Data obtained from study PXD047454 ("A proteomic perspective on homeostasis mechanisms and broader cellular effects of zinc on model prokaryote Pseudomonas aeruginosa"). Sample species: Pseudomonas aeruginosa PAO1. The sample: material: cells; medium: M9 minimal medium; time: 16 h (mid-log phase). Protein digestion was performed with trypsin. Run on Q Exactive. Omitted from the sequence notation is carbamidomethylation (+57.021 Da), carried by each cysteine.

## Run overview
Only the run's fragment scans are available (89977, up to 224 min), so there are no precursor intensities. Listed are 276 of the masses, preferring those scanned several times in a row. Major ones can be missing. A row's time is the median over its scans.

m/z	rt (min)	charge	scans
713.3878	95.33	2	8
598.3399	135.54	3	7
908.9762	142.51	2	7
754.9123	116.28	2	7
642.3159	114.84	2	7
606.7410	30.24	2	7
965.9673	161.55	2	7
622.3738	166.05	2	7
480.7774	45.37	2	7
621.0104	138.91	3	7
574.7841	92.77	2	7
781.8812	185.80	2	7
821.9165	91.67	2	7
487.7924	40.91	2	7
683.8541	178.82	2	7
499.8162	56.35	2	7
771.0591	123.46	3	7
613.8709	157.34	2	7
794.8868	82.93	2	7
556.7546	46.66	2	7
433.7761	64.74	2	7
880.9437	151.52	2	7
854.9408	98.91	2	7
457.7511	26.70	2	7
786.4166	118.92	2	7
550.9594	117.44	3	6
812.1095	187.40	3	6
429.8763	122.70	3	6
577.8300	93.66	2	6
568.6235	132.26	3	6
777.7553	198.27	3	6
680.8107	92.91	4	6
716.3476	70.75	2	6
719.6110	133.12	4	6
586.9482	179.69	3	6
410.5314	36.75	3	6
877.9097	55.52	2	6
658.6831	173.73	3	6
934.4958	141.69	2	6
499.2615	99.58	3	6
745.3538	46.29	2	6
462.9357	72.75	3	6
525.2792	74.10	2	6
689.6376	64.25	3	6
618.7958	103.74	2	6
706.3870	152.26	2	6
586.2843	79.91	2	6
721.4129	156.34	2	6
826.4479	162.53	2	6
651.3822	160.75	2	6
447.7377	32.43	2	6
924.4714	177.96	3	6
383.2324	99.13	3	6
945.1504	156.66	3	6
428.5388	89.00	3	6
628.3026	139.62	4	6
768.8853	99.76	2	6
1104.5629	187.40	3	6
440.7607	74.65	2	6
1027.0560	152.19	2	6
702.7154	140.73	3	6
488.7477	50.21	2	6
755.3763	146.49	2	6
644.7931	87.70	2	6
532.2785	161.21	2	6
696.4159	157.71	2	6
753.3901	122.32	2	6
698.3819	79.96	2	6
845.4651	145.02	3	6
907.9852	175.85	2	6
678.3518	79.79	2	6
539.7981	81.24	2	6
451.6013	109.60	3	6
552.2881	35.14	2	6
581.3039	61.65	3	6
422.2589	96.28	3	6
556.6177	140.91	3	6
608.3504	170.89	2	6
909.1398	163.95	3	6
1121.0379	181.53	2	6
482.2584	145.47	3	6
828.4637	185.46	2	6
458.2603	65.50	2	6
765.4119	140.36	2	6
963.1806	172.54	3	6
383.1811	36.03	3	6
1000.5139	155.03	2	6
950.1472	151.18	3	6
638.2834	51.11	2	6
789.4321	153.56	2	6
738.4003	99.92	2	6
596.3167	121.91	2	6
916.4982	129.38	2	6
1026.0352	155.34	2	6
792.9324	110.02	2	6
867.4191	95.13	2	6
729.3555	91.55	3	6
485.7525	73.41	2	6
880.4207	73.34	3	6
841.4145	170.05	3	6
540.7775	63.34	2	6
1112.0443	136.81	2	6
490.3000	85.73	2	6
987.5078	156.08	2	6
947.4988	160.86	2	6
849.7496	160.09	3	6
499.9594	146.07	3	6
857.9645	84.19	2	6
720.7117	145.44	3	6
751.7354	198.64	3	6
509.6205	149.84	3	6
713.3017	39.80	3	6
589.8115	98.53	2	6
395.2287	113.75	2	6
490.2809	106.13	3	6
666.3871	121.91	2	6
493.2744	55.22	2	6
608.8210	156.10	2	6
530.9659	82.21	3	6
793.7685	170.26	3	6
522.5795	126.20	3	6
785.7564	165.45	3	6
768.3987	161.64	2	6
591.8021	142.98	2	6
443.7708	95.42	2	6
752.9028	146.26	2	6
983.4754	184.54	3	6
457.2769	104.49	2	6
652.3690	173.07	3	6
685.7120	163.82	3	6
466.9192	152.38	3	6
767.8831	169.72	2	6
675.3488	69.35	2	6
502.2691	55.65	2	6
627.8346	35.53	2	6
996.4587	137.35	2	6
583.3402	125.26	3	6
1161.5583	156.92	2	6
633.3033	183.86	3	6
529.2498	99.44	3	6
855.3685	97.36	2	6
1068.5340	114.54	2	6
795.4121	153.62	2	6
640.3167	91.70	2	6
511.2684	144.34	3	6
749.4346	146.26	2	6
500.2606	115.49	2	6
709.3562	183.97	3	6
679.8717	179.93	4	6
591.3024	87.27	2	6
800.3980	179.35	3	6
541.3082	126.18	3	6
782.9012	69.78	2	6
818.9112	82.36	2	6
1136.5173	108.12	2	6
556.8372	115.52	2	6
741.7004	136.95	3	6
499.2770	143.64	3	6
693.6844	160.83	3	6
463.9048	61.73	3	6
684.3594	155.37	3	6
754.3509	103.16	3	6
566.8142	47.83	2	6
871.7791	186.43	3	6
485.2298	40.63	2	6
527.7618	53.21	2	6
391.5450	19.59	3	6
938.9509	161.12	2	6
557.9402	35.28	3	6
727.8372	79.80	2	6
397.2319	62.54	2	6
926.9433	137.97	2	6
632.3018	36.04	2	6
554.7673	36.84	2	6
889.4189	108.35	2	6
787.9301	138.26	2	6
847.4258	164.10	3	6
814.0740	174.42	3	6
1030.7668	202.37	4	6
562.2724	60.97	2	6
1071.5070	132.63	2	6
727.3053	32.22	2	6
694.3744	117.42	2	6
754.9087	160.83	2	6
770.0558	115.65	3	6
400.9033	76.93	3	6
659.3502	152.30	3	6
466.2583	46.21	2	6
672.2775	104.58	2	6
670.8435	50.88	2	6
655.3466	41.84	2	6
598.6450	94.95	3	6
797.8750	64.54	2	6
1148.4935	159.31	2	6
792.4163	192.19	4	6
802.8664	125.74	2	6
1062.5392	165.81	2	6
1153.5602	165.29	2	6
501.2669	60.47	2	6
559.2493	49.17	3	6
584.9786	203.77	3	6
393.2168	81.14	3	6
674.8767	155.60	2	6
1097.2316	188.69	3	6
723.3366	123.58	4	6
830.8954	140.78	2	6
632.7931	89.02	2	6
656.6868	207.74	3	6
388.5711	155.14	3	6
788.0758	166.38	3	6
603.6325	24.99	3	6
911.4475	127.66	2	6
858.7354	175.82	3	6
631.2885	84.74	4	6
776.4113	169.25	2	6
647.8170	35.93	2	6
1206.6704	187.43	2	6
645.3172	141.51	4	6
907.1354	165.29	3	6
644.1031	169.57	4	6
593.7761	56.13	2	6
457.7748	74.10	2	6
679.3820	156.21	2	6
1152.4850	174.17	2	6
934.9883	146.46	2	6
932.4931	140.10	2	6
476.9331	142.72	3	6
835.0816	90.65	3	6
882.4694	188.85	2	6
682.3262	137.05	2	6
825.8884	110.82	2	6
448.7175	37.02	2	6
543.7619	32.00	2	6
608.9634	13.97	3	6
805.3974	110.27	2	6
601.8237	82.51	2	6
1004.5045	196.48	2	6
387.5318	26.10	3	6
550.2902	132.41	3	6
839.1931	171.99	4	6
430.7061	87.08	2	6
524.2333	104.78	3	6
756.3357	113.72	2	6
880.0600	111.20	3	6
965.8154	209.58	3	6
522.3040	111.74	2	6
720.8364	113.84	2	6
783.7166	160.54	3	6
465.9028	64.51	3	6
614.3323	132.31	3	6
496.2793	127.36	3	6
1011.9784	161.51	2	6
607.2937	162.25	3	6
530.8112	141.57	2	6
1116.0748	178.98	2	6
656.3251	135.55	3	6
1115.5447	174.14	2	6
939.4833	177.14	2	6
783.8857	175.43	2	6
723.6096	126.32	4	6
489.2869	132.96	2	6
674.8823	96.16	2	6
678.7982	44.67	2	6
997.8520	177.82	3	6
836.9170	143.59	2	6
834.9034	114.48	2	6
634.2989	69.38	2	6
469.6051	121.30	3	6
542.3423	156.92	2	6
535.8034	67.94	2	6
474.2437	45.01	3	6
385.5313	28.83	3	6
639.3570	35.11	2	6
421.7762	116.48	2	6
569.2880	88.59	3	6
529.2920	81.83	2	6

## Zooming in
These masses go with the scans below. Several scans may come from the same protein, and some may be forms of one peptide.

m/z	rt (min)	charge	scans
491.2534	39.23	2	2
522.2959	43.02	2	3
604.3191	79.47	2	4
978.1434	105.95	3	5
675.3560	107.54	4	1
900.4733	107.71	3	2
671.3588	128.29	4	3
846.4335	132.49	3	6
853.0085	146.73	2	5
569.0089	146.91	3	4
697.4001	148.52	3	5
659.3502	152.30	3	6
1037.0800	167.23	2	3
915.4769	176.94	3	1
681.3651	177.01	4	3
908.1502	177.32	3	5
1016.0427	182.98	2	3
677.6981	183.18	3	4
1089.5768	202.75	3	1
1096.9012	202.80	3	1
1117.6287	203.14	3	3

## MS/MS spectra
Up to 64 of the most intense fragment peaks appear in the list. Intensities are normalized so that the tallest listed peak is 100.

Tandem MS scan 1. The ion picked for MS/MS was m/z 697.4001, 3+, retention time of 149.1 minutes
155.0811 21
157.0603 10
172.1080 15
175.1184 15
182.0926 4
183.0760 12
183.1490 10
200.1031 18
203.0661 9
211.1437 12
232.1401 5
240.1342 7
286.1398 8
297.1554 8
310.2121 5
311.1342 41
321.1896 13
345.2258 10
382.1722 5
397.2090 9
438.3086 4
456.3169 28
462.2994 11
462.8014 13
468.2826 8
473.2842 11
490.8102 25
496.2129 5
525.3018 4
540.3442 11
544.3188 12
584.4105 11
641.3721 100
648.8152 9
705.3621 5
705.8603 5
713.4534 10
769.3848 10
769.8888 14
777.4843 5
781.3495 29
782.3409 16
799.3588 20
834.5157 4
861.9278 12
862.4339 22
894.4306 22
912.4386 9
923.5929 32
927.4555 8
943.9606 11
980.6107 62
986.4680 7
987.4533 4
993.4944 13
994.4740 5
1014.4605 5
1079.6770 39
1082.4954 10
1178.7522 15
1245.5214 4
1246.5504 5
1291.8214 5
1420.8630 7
Annotated peaks: 456.32 = y4, 584.41 = y5 +K, 713.45 = y6 +E, 923.59 = y8 +PL, 462.30 = y8++, 980.61 = y9 +G, 490.81 = y9++, 1079.68 = y10 +V, 540.34 = y10++, 1178.75 = y11 +V, 1291.82 = y12 +L, 1420.86 = y13 +E, 200.10 = b2 +QA, 799.36 = b8, 912.44 = b9 +L, 438.31 = y4-H2O, 182.09 = b2-H2O, 183.08 = b2-NH3, 311.13 = b3-NH3, 382.17 = b4-NH3, 496.21 = b5-H2O, 781.35 = b8-H2O, 894.43 = b9-H2O, 993.49 = b10-H2O, 994.47 = b10-NH3, 172.11 = a2, 155.08 = int. GP, 183.15 = int. PL-CO, 211.14 = int. PL, 286.14 = int. GVE, 310.21 = int. PLV, 397.21 = int. GPLE, 468.28 = int. PLEK, 462.80 = y8++ M+1
Candidate: QAQADGVELVVGPLEKPLVK (0.99)
Protein: Penicillin-binding protein activator (PA4423, Q9HVZ2)

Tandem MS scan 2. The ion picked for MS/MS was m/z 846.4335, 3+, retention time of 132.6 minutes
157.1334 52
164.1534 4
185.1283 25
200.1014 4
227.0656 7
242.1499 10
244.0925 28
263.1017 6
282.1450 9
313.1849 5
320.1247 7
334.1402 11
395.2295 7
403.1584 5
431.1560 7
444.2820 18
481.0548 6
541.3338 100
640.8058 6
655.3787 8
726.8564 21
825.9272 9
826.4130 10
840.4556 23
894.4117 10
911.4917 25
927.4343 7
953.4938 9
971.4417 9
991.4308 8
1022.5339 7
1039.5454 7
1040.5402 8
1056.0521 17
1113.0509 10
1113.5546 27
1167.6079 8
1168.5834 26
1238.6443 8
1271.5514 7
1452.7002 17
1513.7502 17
Annotated peaks: 444.28 = y4, 541.33 = y5 +P, 655.38 = y6 +N, 840.46 = y8 +GQ, 911.49 = y9 +A, 1039.55 = y10 +Q, 1167.61 = y11 +Q, 1238.64 = y12 +A, 1513.75 = y14 +FQ, 825.93 = y15++ +H, 953.49 = y18++ +LAA, 1113.05 = y21++ +DGF, 185.13 = b2 +AL, 313.18 = b3 +Q, 1022.53 = y10-NH3, 1168.58 = y22-NH3++, 157.13 = a2, 200.10 = int. QA, 242.15 = int. LQ, 244.09 = int. QD, 282.15 = int. PPS, 320.12 = int. DGF, 395.23 = int. PPSI, 1040.54 = y10 M+1
Candidate: ALQDGFLAAHFQAQQAGQNPPSIK (0.99)
Protein: Penicillin-binding protein activator (PA4423, Q9HVZ2)

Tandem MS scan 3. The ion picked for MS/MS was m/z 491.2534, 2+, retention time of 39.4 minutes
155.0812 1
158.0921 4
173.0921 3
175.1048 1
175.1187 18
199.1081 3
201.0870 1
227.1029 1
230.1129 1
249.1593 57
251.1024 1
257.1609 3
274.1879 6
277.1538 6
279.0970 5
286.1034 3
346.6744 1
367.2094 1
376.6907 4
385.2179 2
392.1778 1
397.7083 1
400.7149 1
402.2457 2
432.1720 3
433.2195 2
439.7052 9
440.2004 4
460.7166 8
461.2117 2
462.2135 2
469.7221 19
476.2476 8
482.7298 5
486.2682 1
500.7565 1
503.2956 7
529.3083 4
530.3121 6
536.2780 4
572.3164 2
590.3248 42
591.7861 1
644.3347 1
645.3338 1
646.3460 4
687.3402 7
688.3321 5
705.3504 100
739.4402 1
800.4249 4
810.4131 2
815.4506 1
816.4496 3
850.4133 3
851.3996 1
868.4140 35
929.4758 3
Annotated peaks: 175.12 = y1 +R, 274.19 = y2 +V, 402.25 = y3 +Q, 503.30 = y4 +T, 590.32 = y5 +S, 705.35 = y6 +D, 868.41 = y7 +Y, 277.15 = b2 +LY, 392.18 = b3 +D, 158.09 = y1-NH3, 257.16 = y2-NH3, 385.22 = y3-NH3, 486.27 = y4-NH3, 572.32 = y5-H2O, 687.34 = y6-H2O, 688.33 = y6-NH3, 850.41 = y7-H2O, 249.16 = a2, 230.11 = int. TQ, 251.10 = int. YD-CO, 279.10 = int. YD, 432.17 = int. DSTQ
Candidate: LYDSTQVR (0.99)
Protein: Penicillin-binding protein activator (PA4423, Q9HVZ2)

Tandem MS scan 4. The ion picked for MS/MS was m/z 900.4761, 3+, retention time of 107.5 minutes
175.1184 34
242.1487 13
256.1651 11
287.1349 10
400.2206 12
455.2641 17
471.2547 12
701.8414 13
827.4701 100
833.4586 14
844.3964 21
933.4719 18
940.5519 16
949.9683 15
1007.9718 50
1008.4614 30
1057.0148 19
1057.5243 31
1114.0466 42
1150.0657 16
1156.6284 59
Annotated peaks: 175.12 = y1 +R, 827.47 = y7, 940.55 = y8 +L, 1156.63 = y10 +SE, 933.47 = y16++, 256.17 = b3 +AAL, 455.26 = b5 +QA, 833.46 = b8 +LQH, 1057.52 = y18-NH3++, 242.15 = int. LQ
Candidate: AALQALQHPSM(+15.99)QHLSELPVTQQVR picked at isotope +1 (0.90)
Protein: Penicillin-binding protein activator (PA4423, Q9HVZ2)

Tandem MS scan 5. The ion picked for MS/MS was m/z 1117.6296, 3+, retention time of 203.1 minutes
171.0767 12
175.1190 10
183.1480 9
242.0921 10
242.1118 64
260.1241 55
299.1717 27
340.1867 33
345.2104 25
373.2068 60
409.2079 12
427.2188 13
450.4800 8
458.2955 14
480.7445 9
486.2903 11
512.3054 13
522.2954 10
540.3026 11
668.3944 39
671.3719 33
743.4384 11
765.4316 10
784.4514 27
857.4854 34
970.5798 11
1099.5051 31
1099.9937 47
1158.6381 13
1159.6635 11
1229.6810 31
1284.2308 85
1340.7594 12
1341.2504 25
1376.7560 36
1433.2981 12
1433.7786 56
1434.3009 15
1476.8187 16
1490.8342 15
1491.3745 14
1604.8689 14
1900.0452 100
Annotated peaks: 175.12 = y1 +R, 743.44 = y7, 857.49 = y8 +N, 970.58 = y9 +L, 1158.64 = y11 +ST, 1229.68 = y12 +A, 1376.76 = y13 +F, 1900.05 = y18, 1284.23 = y24++, 1340.76 = y25++ +I, 1433.30 = y27++ +GQ, 260.12 = b3 +STA, 373.21 = b4 +I, 486.29 = b5 +L, 671.37 = b7 +GQ, 784.45 = b8 +I, 171.08 = b2-H2O, 242.11 = b3-H2O, 345.21 = a4, 458.30 = a5, 299.17 = int. LGQ, 340.19 = int. PLE, 427.22 = int. PLES, 540.30 = int. PLESL, 668.39 = int. PLESLK, 1341.25 = y25++ M+1
Candidate: STAILGQIPLESLKPAQQVFASTLNAELALAR (0.90)
Protein: Penicillin-binding protein activator (PA4423, Q9HVZ2)

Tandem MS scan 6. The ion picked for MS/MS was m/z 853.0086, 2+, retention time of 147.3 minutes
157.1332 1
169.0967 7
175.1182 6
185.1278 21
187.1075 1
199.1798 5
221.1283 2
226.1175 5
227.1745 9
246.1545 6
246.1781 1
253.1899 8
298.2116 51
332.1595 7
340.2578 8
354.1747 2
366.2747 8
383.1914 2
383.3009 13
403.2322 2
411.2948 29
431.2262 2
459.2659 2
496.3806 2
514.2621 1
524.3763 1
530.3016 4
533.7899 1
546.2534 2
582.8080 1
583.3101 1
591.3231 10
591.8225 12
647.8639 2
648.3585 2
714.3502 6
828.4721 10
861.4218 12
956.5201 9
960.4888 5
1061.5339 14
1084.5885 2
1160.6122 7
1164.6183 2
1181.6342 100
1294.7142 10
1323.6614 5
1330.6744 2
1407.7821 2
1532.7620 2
Annotated peaks: 175.12 = y1 +R, 246.15 = y2 +A, 459.27 = y4 +NV, 530.30 = y5 +A, 828.47 = y8 +GQL, 956.52 = y9 +Q, 1084.59 = y10 +Q, 1181.63 = y11 +P, 591.32 = y11++, 1294.71 = y12 +L, 647.86 = y12++, 1407.78 = y13 +L, 185.13 = b2 +IA, 298.21 = b3 +L, 411.29 = b4 +L, 524.38 = b5 +L, 1164.62 = y11-NH3, 582.81 = y11-NH3++, 157.13 = a2, 383.30 = a4, 496.38 = a5, 199.18 = int. LL-CO, 226.12 = int. PQ, 227.17 = int. LL, 340.26 = int. LLL, 354.17 = int. PQQ, 583.31 = y11-NH3++ M+1, 591.82 = y11++ M+1
Candidate: IALLLPQQGQLANVAR (0.99)
Protein: Penicillin-binding protein activator (PA4423, Q9HVZ2)

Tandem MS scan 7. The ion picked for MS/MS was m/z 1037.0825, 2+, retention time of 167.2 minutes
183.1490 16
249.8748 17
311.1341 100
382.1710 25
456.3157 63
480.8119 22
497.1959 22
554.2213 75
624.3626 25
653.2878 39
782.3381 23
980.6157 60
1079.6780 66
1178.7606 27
Compared with scan 1, the neutral mass is about 17.03 Da lighter. Recurring here: that scan's y4, y9, y10 and y11. Moved by the same mass: scan 1's b8 to 782.34.
Annotated peaks: 456.32 = y4, 980.62 = y9, 1079.68 = y10 +V, 1178.76 = y11 +V, 311.13 = b3 +(-17.03)-QAQ, 382.17 = b4 +A, 497.20 = b5 +D, 554.22 = b6 +G, 653.29 = b7 +V, 782.34 = b8 +E
Candidate: (-17.03)-QAQADGVELVVGPLEKPLVK (0.99)
Protein: Penicillin-binding protein activator (PA4423, Q9HVZ2)

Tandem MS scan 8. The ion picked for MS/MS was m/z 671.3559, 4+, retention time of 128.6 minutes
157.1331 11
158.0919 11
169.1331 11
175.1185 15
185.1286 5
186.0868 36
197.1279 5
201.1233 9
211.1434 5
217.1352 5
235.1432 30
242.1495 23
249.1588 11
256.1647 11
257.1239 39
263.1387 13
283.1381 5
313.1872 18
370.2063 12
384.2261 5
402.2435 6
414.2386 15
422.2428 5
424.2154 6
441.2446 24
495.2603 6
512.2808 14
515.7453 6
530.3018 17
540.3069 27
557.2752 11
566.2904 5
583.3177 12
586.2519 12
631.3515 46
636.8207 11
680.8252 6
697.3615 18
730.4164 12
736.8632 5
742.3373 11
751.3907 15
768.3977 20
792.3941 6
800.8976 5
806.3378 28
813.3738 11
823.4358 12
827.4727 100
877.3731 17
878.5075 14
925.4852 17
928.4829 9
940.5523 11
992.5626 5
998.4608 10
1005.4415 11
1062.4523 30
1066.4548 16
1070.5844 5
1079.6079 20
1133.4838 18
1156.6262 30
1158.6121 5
Annotated peaks: 175.12 = y1 +R, 402.24 = y3 +QV, 530.30 = y4 +Q, 631.35 = y5 +T, 730.42 = y6 +V, 827.47 = y7 +P, 414.24 = y7++, 940.55 = y8 +L, 1156.63 = y10 +SE, 512.28 = y13+++ +QHL, 925.49 = y16++ +PSM, 256.16 = b3 +AAL, 384.23 = b4 +Q, 928.48 = b17++, 158.09 = y1-NH3, 566.29 = b11-NH3++, 313.19 = int. ALQ, 441.24 = int. QALQ
Candidate: AALQALQHPSMQHLSELPVTQQVR (0.98)
Protein: Penicillin-binding protein activator (PA4423, Q9HVZ2)

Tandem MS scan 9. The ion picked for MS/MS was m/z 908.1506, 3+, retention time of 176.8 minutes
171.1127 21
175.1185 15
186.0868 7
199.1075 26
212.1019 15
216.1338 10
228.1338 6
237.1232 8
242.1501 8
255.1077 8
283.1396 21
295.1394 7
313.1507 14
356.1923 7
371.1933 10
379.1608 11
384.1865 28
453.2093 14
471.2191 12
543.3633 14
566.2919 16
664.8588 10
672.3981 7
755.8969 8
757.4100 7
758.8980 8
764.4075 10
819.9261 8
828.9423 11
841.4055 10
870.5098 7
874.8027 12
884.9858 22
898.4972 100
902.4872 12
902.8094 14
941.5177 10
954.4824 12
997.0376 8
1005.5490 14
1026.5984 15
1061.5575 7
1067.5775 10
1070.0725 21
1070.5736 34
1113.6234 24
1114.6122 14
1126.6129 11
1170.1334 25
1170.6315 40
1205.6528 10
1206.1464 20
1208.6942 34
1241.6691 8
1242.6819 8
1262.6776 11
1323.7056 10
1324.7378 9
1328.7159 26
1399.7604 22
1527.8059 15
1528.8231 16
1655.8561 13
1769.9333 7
Annotated peaks: 175.12 = y1 +R, 543.36 = y5, 672.40 = y6 +E, 898.50 = y8 +PE, 1026.60 = y9 +K, 1113.62 = y10 +S, 1241.67 = y11 +Q, 1328.72 = y12 +S, 664.86 = y12++, 1399.76 = y13 +A, 1527.81 = y14 +Q, 764.41 = y14++, 1655.86 = y15 +Q, 884.99 = y16++ +L, 941.52 = y17++ +L, 1005.55 = y18++ +Q, 1070.07 = y19++ +E, 1126.61 = y20++ +I, 1170.13 = y21++ +S, 1205.65 = y22++ +A, 1262.68 = y23++ +N, 199.11 = b2 +TP, 313.15 = b3 +N, 384.19 = b4 +A, 471.22 = b5 +S, 841.41 = b8 +IEQ, 954.48 = b9 +L, 1067.58 = b10 +L, 1323.71 = b12 +QQ, 755.90 = y14-NH3++, 819.93 = y15-NH3++, 997.04 = y18-NH3++, 1061.56 = y19-NH3++, 295.14 = b3-H2O, 453.21 = b5-H2O, 566.29 = b6-H2O, 171.11 = a2, 356.19 = a4, 902.49 = p-NH3+++, 186.09 = int. NA, 212.10 = int. PN, 216.13 = int. SK, 242.15 = int. QL, 283.14 = int. PNA, 371.19 = int. IEQ, 1070.57 = y19++ M+1, 1170.63 = y21++ M+1, 1206.15 = y22++ M+1, 1242.68 = y11 M+1
Candidate: TPNASIEQLLQQASQSKPEEAALLR (0.99)
Protein: Penicillin-binding protein activator (PA4423, Q9HVZ2)

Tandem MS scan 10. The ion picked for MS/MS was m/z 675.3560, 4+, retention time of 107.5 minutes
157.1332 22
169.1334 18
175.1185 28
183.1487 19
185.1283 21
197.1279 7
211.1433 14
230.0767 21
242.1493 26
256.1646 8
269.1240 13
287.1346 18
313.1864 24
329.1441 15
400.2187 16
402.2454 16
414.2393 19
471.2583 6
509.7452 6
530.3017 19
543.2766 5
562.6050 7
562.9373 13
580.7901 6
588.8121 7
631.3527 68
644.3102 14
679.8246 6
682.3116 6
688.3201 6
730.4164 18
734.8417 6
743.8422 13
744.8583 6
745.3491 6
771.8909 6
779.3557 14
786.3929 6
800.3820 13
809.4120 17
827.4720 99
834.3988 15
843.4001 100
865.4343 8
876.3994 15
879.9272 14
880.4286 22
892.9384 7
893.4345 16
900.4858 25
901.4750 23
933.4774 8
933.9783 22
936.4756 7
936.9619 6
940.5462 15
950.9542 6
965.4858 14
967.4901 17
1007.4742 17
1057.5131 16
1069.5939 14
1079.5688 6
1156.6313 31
Relative to scan 8, the neutral mass is about 16.00 Da heavier. Recurring here: scan 8's y3, y4, y5, y6, y7, y7++, y8 and y10. Moved by the same mass, divided by the ion's charge: that scan's b17++ to 936.48, y16++ to 933.48.
Annotated peaks: 175.12 = y1 +R, 402.25 = y3 +QV, 530.30 = y4 +Q, 631.35 = y5 +T, 730.42 = y6 +V, 827.47 = y7 +P, 414.24 = y7++, 940.55 = y8 +L, 1069.59 = y9 +E, 1156.63 = y10 +S, 933.48 = y16++, 256.16 = b3 +AAL, 771.89 = b14++, 879.93 = b16++ +SE, 936.48 = b17++ +L, 901.48 = y16-CH4SO++, 1057.51 = y18-NH3++, 313.19 = int. ALQ, 880.43 = b16++ M+1
Candidate: AALQALQHPSM(+15.99)QHLSELPVTQQVR (0.90)
Protein: Penicillin-binding protein activator (PA4423, Q9HVZ2)

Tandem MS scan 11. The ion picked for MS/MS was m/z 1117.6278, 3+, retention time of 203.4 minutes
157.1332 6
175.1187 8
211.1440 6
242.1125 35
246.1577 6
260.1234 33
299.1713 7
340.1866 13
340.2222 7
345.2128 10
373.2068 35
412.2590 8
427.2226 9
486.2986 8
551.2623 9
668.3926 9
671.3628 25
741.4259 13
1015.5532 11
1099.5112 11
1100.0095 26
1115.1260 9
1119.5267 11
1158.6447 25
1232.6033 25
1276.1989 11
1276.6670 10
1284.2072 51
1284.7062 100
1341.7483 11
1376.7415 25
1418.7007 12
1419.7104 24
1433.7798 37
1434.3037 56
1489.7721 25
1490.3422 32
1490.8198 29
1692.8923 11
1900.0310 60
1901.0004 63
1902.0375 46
Same precursor as scan 5 and at about the same time. The peaks in common include that scan's b4, b5, b7, y1, y11, y13, y18 and y24++.
Annotated peaks: 175.12 = y1 +R, 246.16 = y2 +A, 1158.64 = y11, 1376.74 = y13 +FA, 1900.03 = y18, 1284.21 = y24++, 260.12 = b3 +STA, 373.21 = b4 +I, 486.30 = b5 +L, 671.36 = b7 +GQ, 242.11 = b3-H2O, 345.21 = a4, 299.17 = int. LGQ, 340.19 = int. PLE, 668.39 = int. PLESLK, 1284.71 = y24++ M+1
Candidate: STAILGQIPLESLKPAQQVFASTLNAELALAR (0.90)
Protein: Penicillin-binding protein activator (PA4423, Q9HVZ2)

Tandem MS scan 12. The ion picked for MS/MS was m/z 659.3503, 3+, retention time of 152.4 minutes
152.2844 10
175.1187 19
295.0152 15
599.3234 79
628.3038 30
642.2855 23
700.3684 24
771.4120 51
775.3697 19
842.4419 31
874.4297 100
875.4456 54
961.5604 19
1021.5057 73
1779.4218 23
Annotated peaks: 175.12 = y1 +R, 599.32 = y5, 700.37 = y6 +T, 771.41 = y7 +A, 842.44 = y8 +A, 628.30 = b5, 775.37 = b6 +F, 874.43 = b7 +V, 1021.51 = b8 +F
Candidate: RQDIDFVFLAATPQQAR (0.99)
Protein: Penicillin-binding protein activator (PA4423, Q9HVZ2)

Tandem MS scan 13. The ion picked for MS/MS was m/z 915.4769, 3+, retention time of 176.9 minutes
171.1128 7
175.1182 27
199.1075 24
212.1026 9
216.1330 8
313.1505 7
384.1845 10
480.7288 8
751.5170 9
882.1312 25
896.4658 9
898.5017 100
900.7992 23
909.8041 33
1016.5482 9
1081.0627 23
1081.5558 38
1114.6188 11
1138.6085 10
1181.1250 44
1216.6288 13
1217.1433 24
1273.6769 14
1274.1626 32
Annotated peaks: 175.12 = y1 +R, 898.50 = y8, 1081.06 = y19++, 1181.13 = y21++ +SI, 1216.63 = y22++ +A, 1273.68 = y23++ +N, 199.11 = b2 +TP, 313.15 = b3 +N, 384.18 = b4 +A, 171.11 = a2, 909.80 = p-NH3+++, 212.10 = int. PN, 216.13 = int. SK, 1081.56 = y19++ M+1
Candidate: TPNASIEQLLQQASQSKPEEAALLR and a sodium ion in place of a proton (+21.982 Da), position not fixed by the fragments (0.40)
Protein: Penicillin-binding protein activator (PA4423, Q9HVZ2), if the peptide is right

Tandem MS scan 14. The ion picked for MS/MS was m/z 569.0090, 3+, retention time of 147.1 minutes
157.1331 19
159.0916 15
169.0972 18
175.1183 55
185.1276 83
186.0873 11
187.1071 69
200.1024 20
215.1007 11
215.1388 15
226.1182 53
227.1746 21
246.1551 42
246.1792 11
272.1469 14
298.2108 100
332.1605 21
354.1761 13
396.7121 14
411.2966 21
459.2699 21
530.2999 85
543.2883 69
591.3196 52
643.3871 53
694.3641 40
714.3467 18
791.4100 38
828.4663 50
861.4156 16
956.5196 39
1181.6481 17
Same neutral mass as scan 6, in a different charge state and at about the same time. Recurring here: that scan's y1, y2, y4, y5, y8, y9, y11 and y11++.
Annotated peaks: 175.12 = y1 +R, 246.16 = y2 +A, 459.27 = y4 +NV, 530.30 = y5 +A, 643.39 = y6 +L, 828.47 = y8 +GQ, 956.52 = y9 +Q, 1181.65 = y11 +PQ, 591.32 = y11++, 185.13 = b2 +IA, 298.21 = b3 +L, 411.30 = b4 +L, 157.13 = a2, 186.09 = int. QG, 226.12 = int. PQ, 227.17 = int. LL, 354.18 = int. PQQ
Candidate: IALLLPQQGQLANVAR (0.99)
Protein: Penicillin-binding protein activator (PA4423, Q9HVZ2)

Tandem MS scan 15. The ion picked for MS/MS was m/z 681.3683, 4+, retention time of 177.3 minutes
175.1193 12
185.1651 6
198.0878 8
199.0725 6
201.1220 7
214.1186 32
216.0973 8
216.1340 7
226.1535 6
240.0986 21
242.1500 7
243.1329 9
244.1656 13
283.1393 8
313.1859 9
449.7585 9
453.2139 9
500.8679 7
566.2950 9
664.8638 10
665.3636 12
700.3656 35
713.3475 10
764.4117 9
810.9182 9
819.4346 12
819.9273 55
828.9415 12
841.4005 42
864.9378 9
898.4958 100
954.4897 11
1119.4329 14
Same neutral mass as scan 9, in a different charge state. Shared peaks include scan 9's b8, b9, y1, y8, y12++ and y14++.
Annotated peaks: 175.12 = y1 +R, 898.50 = y8, 449.76 = y8++, 664.86 = y12++, 764.41 = y14++ +QA, 713.35 = b7, 841.40 = b8 +Q, 954.49 = b9 +L, 819.43 = y15-H2O++, 819.93 = y15-NH3++, 453.21 = b5-H2O, 566.30 = b6-H2O, 198.09 = int. SQ-H2O, 201.12 = int. SI, 216.10 = int. SQ, 216.13 = int. SK, 226.15 = int. KP, 242.15 = int. QL, 243.13 = int. IE, 283.14 = int. PNA, 313.19 = int. SKP, 665.36 = y12++ M+1
Candidate: TPNASIEQLLQQASQSKPEEAALLR (0.90)
Protein: Penicillin-binding protein activator (PA4423, Q9HVZ2)

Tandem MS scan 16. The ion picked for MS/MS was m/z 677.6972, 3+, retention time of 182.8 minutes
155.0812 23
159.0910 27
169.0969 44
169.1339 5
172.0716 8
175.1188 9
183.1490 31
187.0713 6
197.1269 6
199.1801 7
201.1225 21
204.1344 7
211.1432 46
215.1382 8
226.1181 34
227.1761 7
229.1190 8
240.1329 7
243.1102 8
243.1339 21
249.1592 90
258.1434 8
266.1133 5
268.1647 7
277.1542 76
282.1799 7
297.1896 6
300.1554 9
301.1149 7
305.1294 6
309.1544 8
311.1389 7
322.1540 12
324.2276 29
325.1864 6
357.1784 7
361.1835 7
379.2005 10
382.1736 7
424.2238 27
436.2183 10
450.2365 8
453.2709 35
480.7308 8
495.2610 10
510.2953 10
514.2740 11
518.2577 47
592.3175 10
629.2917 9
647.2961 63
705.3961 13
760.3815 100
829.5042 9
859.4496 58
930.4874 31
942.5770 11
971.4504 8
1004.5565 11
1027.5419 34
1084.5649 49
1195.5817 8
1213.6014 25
Annotated peaks: 518.26 = y4, 647.30 = y5 +E, 760.38 = y6 +I, 859.45 = y7 +V, 930.49 = y8 +A, 1027.54 = y9 +P, 514.27 = y9++, 1084.56 = y10 +G, 1213.60 = y11 +E, 277.15 = b2 +IY, 424.22 = b3 +F, 495.26 = b4 +A, 592.32 = b5 +P, 705.40 = b6 +L, 1004.56 = b9 +LEG, 258.14 = y2-H2O, 629.29 = y5-H2O, 1195.58 = y11-H2O, 249.16 = a2, 155.08 = int. GP, 169.10 = int. AP, 183.15 = int. PL-CO, 187.07 = int. EG, 199.18 = int. LL-CO, 211.14 = int. PL, 215.14 = int. LE-CO, 226.12 = int. GPA, 227.18 = int. LL, 243.11 = int. NQ, 243.13 = int. LE, 268.16 = int. PAV, 282.18 = int. APL, 300.16 = int. LEG, 311.14 = int. YF, 324.23 = int. PLL, 325.19 = int. GPAV, 357.18 = int. IEN, 382.17 = int. YFA, 453.27 = int. PLLE, 510.30 = int. PLLEG
Candidate: IYFAPLLEGPAVIENQEK (0.50) / IYFAPLLEGPAVLENQEK (0.50)
Leucine and isoleucine cannot be told apart here.
Protein: Penicillin-binding protein activator (PA4423, Q9HVZ2)

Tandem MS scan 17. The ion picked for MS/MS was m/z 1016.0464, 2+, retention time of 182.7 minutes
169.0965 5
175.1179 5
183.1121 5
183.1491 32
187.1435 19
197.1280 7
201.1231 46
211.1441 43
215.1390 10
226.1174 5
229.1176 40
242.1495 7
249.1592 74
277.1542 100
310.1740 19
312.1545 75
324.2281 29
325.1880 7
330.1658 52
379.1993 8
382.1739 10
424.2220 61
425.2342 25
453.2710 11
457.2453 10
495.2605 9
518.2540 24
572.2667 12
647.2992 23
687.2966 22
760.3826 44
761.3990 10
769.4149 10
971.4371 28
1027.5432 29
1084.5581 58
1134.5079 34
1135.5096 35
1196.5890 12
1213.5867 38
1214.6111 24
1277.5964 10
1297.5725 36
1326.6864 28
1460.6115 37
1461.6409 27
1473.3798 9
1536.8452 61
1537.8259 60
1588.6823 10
Annotated peaks: 518.25 = y4, 647.30 = y5 +E, 760.38 = y6 +I, 1027.54 = y9 +PAV, 1084.56 = y10 +G, 1213.59 = y11 +E, 1326.69 = y12 +L, 1536.85 = y14 +PL, 277.15 = b2 +IY, 424.22 = b3 +F, 495.26 = b4 +A, 1196.59 = y11-NH3, 249.16 = a2, 169.10 = int. AP, 183.15 = int. PL-CO, 211.14 = int. PL, 226.12 = int. GPA, 324.23 = int. PLL, 325.19 = int. GPAV, 382.17 = int. YFA, 453.27 = int. PLLE
Candidate: IYFAPLLEGPAVIENQEK (0.50) / IYFAPLLEGPAVLENQEK (0.50)
Leucine and isoleucine cannot be told apart here.
Protein: Penicillin-binding protein activator (PA4423, Q9HVZ2)
Looks chimeric with: DLTLQYYYGNLDDFYK/2 at m/z 1015.97, with 229.12 = b2, 310.17 = y2, 330.17 = b3, 457.25 = y3, 572.27 = y4, 687.30 = y5, 1134.51 = y9, 1297.57 = y10

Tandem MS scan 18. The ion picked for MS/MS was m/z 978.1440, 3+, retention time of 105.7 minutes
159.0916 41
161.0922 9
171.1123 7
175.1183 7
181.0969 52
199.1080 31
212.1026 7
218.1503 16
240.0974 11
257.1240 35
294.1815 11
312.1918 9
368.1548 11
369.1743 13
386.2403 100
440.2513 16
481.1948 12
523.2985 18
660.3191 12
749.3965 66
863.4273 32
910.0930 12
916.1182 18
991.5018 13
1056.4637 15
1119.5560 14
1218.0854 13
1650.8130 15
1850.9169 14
Annotated peaks: 218.15 = y2 +AK, 386.24 = y4 +PA, 523.30 = y5 +H, 749.40 = y7 +PE, 991.50 = y9 +QN, 1119.56 = y10 +Q, 369.17 = b4-H2O, 161.09 = a2, 171.11 = int. PT-CO, 181.10 = int. PT-H2O, 199.11 = int. PT, 212.10 = int. NP, 257.12 = int. QQ, 294.18 = int. PTL-H2O, 312.19 = int. PTL, 440.25 = int. PTLQ, 159.09 = W immonium
Candidate: TSPTLQQQQASIESWQQQNPEHPAAK (0.90)
Protein: Penicillin-binding protein activator (PA4423, Q9HVZ2)

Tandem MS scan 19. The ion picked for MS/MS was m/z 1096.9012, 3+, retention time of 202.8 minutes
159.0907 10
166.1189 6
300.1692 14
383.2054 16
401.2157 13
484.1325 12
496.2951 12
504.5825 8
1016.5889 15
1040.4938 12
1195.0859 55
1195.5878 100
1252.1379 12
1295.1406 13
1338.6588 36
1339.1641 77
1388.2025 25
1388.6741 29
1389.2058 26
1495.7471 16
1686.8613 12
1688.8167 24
Annotated peaks: 1016.59 = y9, 1195.09 = y22++, 1295.14 = y24++ +SL, 1338.66 = y25++ +S, 1388.20 = y26++ +V, 300.17 = b2 +IW, 401.22 = b3 +T, 383.21 = b3-H2O, 496.30 = b4-H2O, 159.09 = W immonium, 1195.59 = y22++ M+1, 1339.16 = y25++ M+1
Candidate: IWTLVSSLPVDQLQPSANEGDLSGWLTLAR with a sodium ion in place of a proton (+21.982 Da) (unlocalised) (0.40)
Protein: Penicillin-binding protein activator (PA4423, Q9HVZ2), if the peptide is right

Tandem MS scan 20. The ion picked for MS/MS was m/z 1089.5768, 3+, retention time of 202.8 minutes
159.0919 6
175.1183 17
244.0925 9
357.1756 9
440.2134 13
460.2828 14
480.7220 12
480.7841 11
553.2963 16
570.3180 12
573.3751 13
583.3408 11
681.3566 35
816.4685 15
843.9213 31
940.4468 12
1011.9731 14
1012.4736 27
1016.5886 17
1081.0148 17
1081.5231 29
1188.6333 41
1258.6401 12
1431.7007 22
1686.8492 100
Annotated peaks: 175.12 = y1 +R, 460.28 = y4 +TLA, 573.38 = y5 +L, 816.47 = y7 +GW, 1016.59 = y9 +LS, 1188.63 = y11 +GD, 1431.70 = y13 +NE, 1686.85 = y16 +PSA, 843.92 = y16++, 244.09 = int. DQ, 357.18 = int. DQL, 440.21 = int. PVDQ, 553.30 = int. PVDQL, 681.36 = int. PVDQLQ, 159.09 = W immonium
Candidate: IWTLVSSLPVDQLQPSANEGDLSGWLTLAR (0.90)
Protein: Penicillin-binding protein activator (PA4423, Q9HVZ2)

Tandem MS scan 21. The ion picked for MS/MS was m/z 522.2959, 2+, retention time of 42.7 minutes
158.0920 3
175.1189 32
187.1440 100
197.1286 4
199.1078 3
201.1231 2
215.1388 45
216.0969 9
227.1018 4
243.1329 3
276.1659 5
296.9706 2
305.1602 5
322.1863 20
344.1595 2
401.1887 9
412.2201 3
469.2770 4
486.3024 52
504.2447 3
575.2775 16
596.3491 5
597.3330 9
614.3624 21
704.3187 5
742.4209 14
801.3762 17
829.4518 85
Annotated peaks: 175.12 = y1 +R, 276.17 = y2 +T, 486.30 = y4 +PL, 614.36 = y5 +Q, 742.42 = y6 +Q, 829.45 = y7 +S, 215.14 = b2 +TL, 158.09 = y1-NH3, 469.28 = y4-NH3, 596.35 = y5-H2O, 597.33 = y5-NH3, 197.13 = b2-H2O, 412.22 = b4-H2O, 187.14 = a2, 201.12 = int. LS, 216.10 = int. SQ
Candidate: TLSQQPLTR (0.99)
Protein: Penicillin-binding protein activator (PA4423, Q9HVZ2)
Looks chimeric with: ELPEAEAER/2 at m/z 522.25, with 243.13 = b2, 504.24 = y4, 575.28 = y5, 704.32 = y6, 801.38 = y7

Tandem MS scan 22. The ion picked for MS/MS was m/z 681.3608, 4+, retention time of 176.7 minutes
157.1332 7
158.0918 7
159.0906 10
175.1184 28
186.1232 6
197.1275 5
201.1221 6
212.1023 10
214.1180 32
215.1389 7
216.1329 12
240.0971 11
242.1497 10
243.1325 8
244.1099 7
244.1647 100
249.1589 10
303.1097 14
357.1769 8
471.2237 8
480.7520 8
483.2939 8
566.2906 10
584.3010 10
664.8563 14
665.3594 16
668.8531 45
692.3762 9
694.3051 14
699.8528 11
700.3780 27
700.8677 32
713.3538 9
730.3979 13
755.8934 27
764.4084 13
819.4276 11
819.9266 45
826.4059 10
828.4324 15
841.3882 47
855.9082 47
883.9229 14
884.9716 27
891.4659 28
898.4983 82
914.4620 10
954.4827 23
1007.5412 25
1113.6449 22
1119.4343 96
Same neutral mass as scan 9, at another charge and at about the same time. The peaks in common include that scan's b5, b9, y1, y8, y10, y12++, y14++ and y16++.
Annotated peaks: 175.12 = y1 +R, 898.50 = y8, 1113.64 = y10 +SK, 664.86 = y12++ +SQ, 700.38 = y13++ +A, 764.41 = y14++ +Q, 828.43 = y15++ +Q, 884.97 = y16++ +L, 471.22 = b5, 584.30 = b6 +I, 713.35 = b7 +E, 954.48 = b9 +QL, 158.09 = y1-NH3, 755.89 = y14-NH3++, 819.43 = y15-H2O++, 819.93 = y15-NH3++, 566.29 = b6-H2O, 483.29 = int. QLLQ, 665.36 = y12++ M+1
Candidate: TPNASIEQLLQQASQSKPEEAALLR (0.90)
Protein: Penicillin-binding protein activator (PA4423, Q9HVZ2)

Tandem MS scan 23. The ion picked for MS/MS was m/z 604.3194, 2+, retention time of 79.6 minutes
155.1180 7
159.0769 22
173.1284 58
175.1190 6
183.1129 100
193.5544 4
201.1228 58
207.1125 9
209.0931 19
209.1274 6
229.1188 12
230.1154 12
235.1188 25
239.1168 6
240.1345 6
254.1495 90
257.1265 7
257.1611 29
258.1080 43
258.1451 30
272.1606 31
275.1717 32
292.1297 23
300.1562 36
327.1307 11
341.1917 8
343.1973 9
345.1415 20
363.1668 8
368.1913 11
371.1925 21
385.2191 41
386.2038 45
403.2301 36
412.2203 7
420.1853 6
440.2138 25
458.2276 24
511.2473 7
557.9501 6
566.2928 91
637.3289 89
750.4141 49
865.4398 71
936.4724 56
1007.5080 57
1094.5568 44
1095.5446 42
Annotated peaks: 275.17 = y2 +QK, 403.23 = y3 +Q, 566.29 = y4 +Y, 637.33 = y5 +A, 750.41 = y6 +L, 865.44 = y7 +D, 936.47 = y8 +A, 1007.51 = y9 +A, 1094.56 = y10 +S, 201.12 = b2 +LS, 272.16 = b3 +A, 343.20 = b4 +A, 458.23 = b5 +D, 257.16 = y2-H2O, 258.15 = y2-NH3, 385.22 = y3-H2O, 386.20 = y3-NH3, 183.11 = b2-H2O, 254.15 = b3-H2O, 440.21 = b5-H2O, 173.13 = a2, 159.08 = int. SA, 229.12 = int. DL, 230.12 = int. SAA, 257.13 = int. QQ, 258.11 = int. AAD, 292.13 = int. YQ, 300.16 = int. ADL, 345.14 = int. SAAD, 363.17 = int. AYQ, 371.19 = int. AADL, 420.19 = int. YQQ
Candidate: LSAADLAYQQK (0.99)
Protein: Penicillin-binding protein activator (PA4423, Q9HVZ2)

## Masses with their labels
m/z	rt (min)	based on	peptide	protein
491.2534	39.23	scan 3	LYDSTQVR	Penicillin-binding protein activator (Q9HVZ2)
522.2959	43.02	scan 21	TLSQQPLTR	Penicillin-binding protein activator (Q9HVZ2)
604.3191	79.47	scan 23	LSAADLAYQQK	Penicillin-binding protein activator (Q9HVZ2)
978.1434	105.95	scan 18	TSPTLQQQQASIESWQQQNPEHPAAK	Penicillin-binding protein activator (Q9HVZ2)
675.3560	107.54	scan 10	AALQALQHPSM(+15.99)QHLSELPVTQQVR	Penicillin-binding protein activator (Q9HVZ2)
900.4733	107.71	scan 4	AALQALQHPSM(+15.99)QHLSELPVTQQVR picked at isotope +1	Penicillin-binding protein activator (Q9HVZ2)
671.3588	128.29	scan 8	AALQALQHPSMQHLSELPVTQQVR	Penicillin-binding protein activator (Q9HVZ2)
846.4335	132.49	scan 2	ALQDGFLAAHFQAQQAGQNPPSIK	Penicillin-binding protein activator (Q9HVZ2)
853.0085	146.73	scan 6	IALLLPQQGQLANVAR	Penicillin-binding protein activator (Q9HVZ2)
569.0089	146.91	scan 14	IALLLPQQGQLANVAR	Penicillin-binding protein activator (Q9HVZ2)
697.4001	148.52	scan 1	QAQADGVELVVGPLEKPLVK	Penicillin-binding protein activator (Q9HVZ2)
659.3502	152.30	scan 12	RQDIDFVFLAATPQQAR	Penicillin-binding protein activator (Q9HVZ2)
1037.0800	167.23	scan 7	(-17.03)-QAQADGVELVVGPLEKPLVK	Penicillin-binding protein activator (Q9HVZ2)
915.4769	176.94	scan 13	TPNASIEQLLQQASQSKPEEAALLR and a sodium ion in place of a proton (+21.982 Da), position not fixed by the fragments (only a guess)	Penicillin-binding protein activator (Q9HVZ2), if the peptide is right
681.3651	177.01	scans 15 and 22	TPNASIEQLLQQASQSKPEEAALLR	Penicillin-binding protein activator (Q9HVZ2)
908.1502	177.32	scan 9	TPNASIEQLLQQASQSKPEEAALLR	Penicillin-binding protein activator (Q9HVZ2)
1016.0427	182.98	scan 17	IYFAPLLEGPAVIENQEK (I or L uncertain)	Penicillin-binding protein activator (Q9HVZ2)
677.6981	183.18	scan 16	IYFAPLLEGPAVIENQEK (I or L uncertain)	Penicillin-binding protein activator (Q9HVZ2)
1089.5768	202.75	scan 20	IWTLVSSLPVDQLQPSANEGDLSGWLTLAR	Penicillin-binding protein activator (Q9HVZ2)
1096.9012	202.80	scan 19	IWTLVSSLPVDQLQPSANEGDLSGWLTLAR with a sodium ion in place of a proton (+21.982 Da); the site is not settled (only a guess)	Penicillin-binding protein activator (Q9HVZ2), if the peptide is right
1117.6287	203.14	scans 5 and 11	STAILGQIPLESLKPAQQVFASTLNAELALAR	Penicillin-binding protein activator (Q9HVZ2)

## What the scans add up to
- Scans 1, 2, 3, 4, 5, 6, 7, 8, 9, 10, 11, 12, 14, 15, 16, 17, 18, 20, 21, 22 and 23: 13 peptides of Penicillin-binding protein activator (PA4423, Q9HVZ2). These scans cover residues 34-69, 74-105, 110-133, 156-203, 207-232, 243-299, 307-326 and 455-471 of its 604 residues. Scans 13 and 19 may belong here too.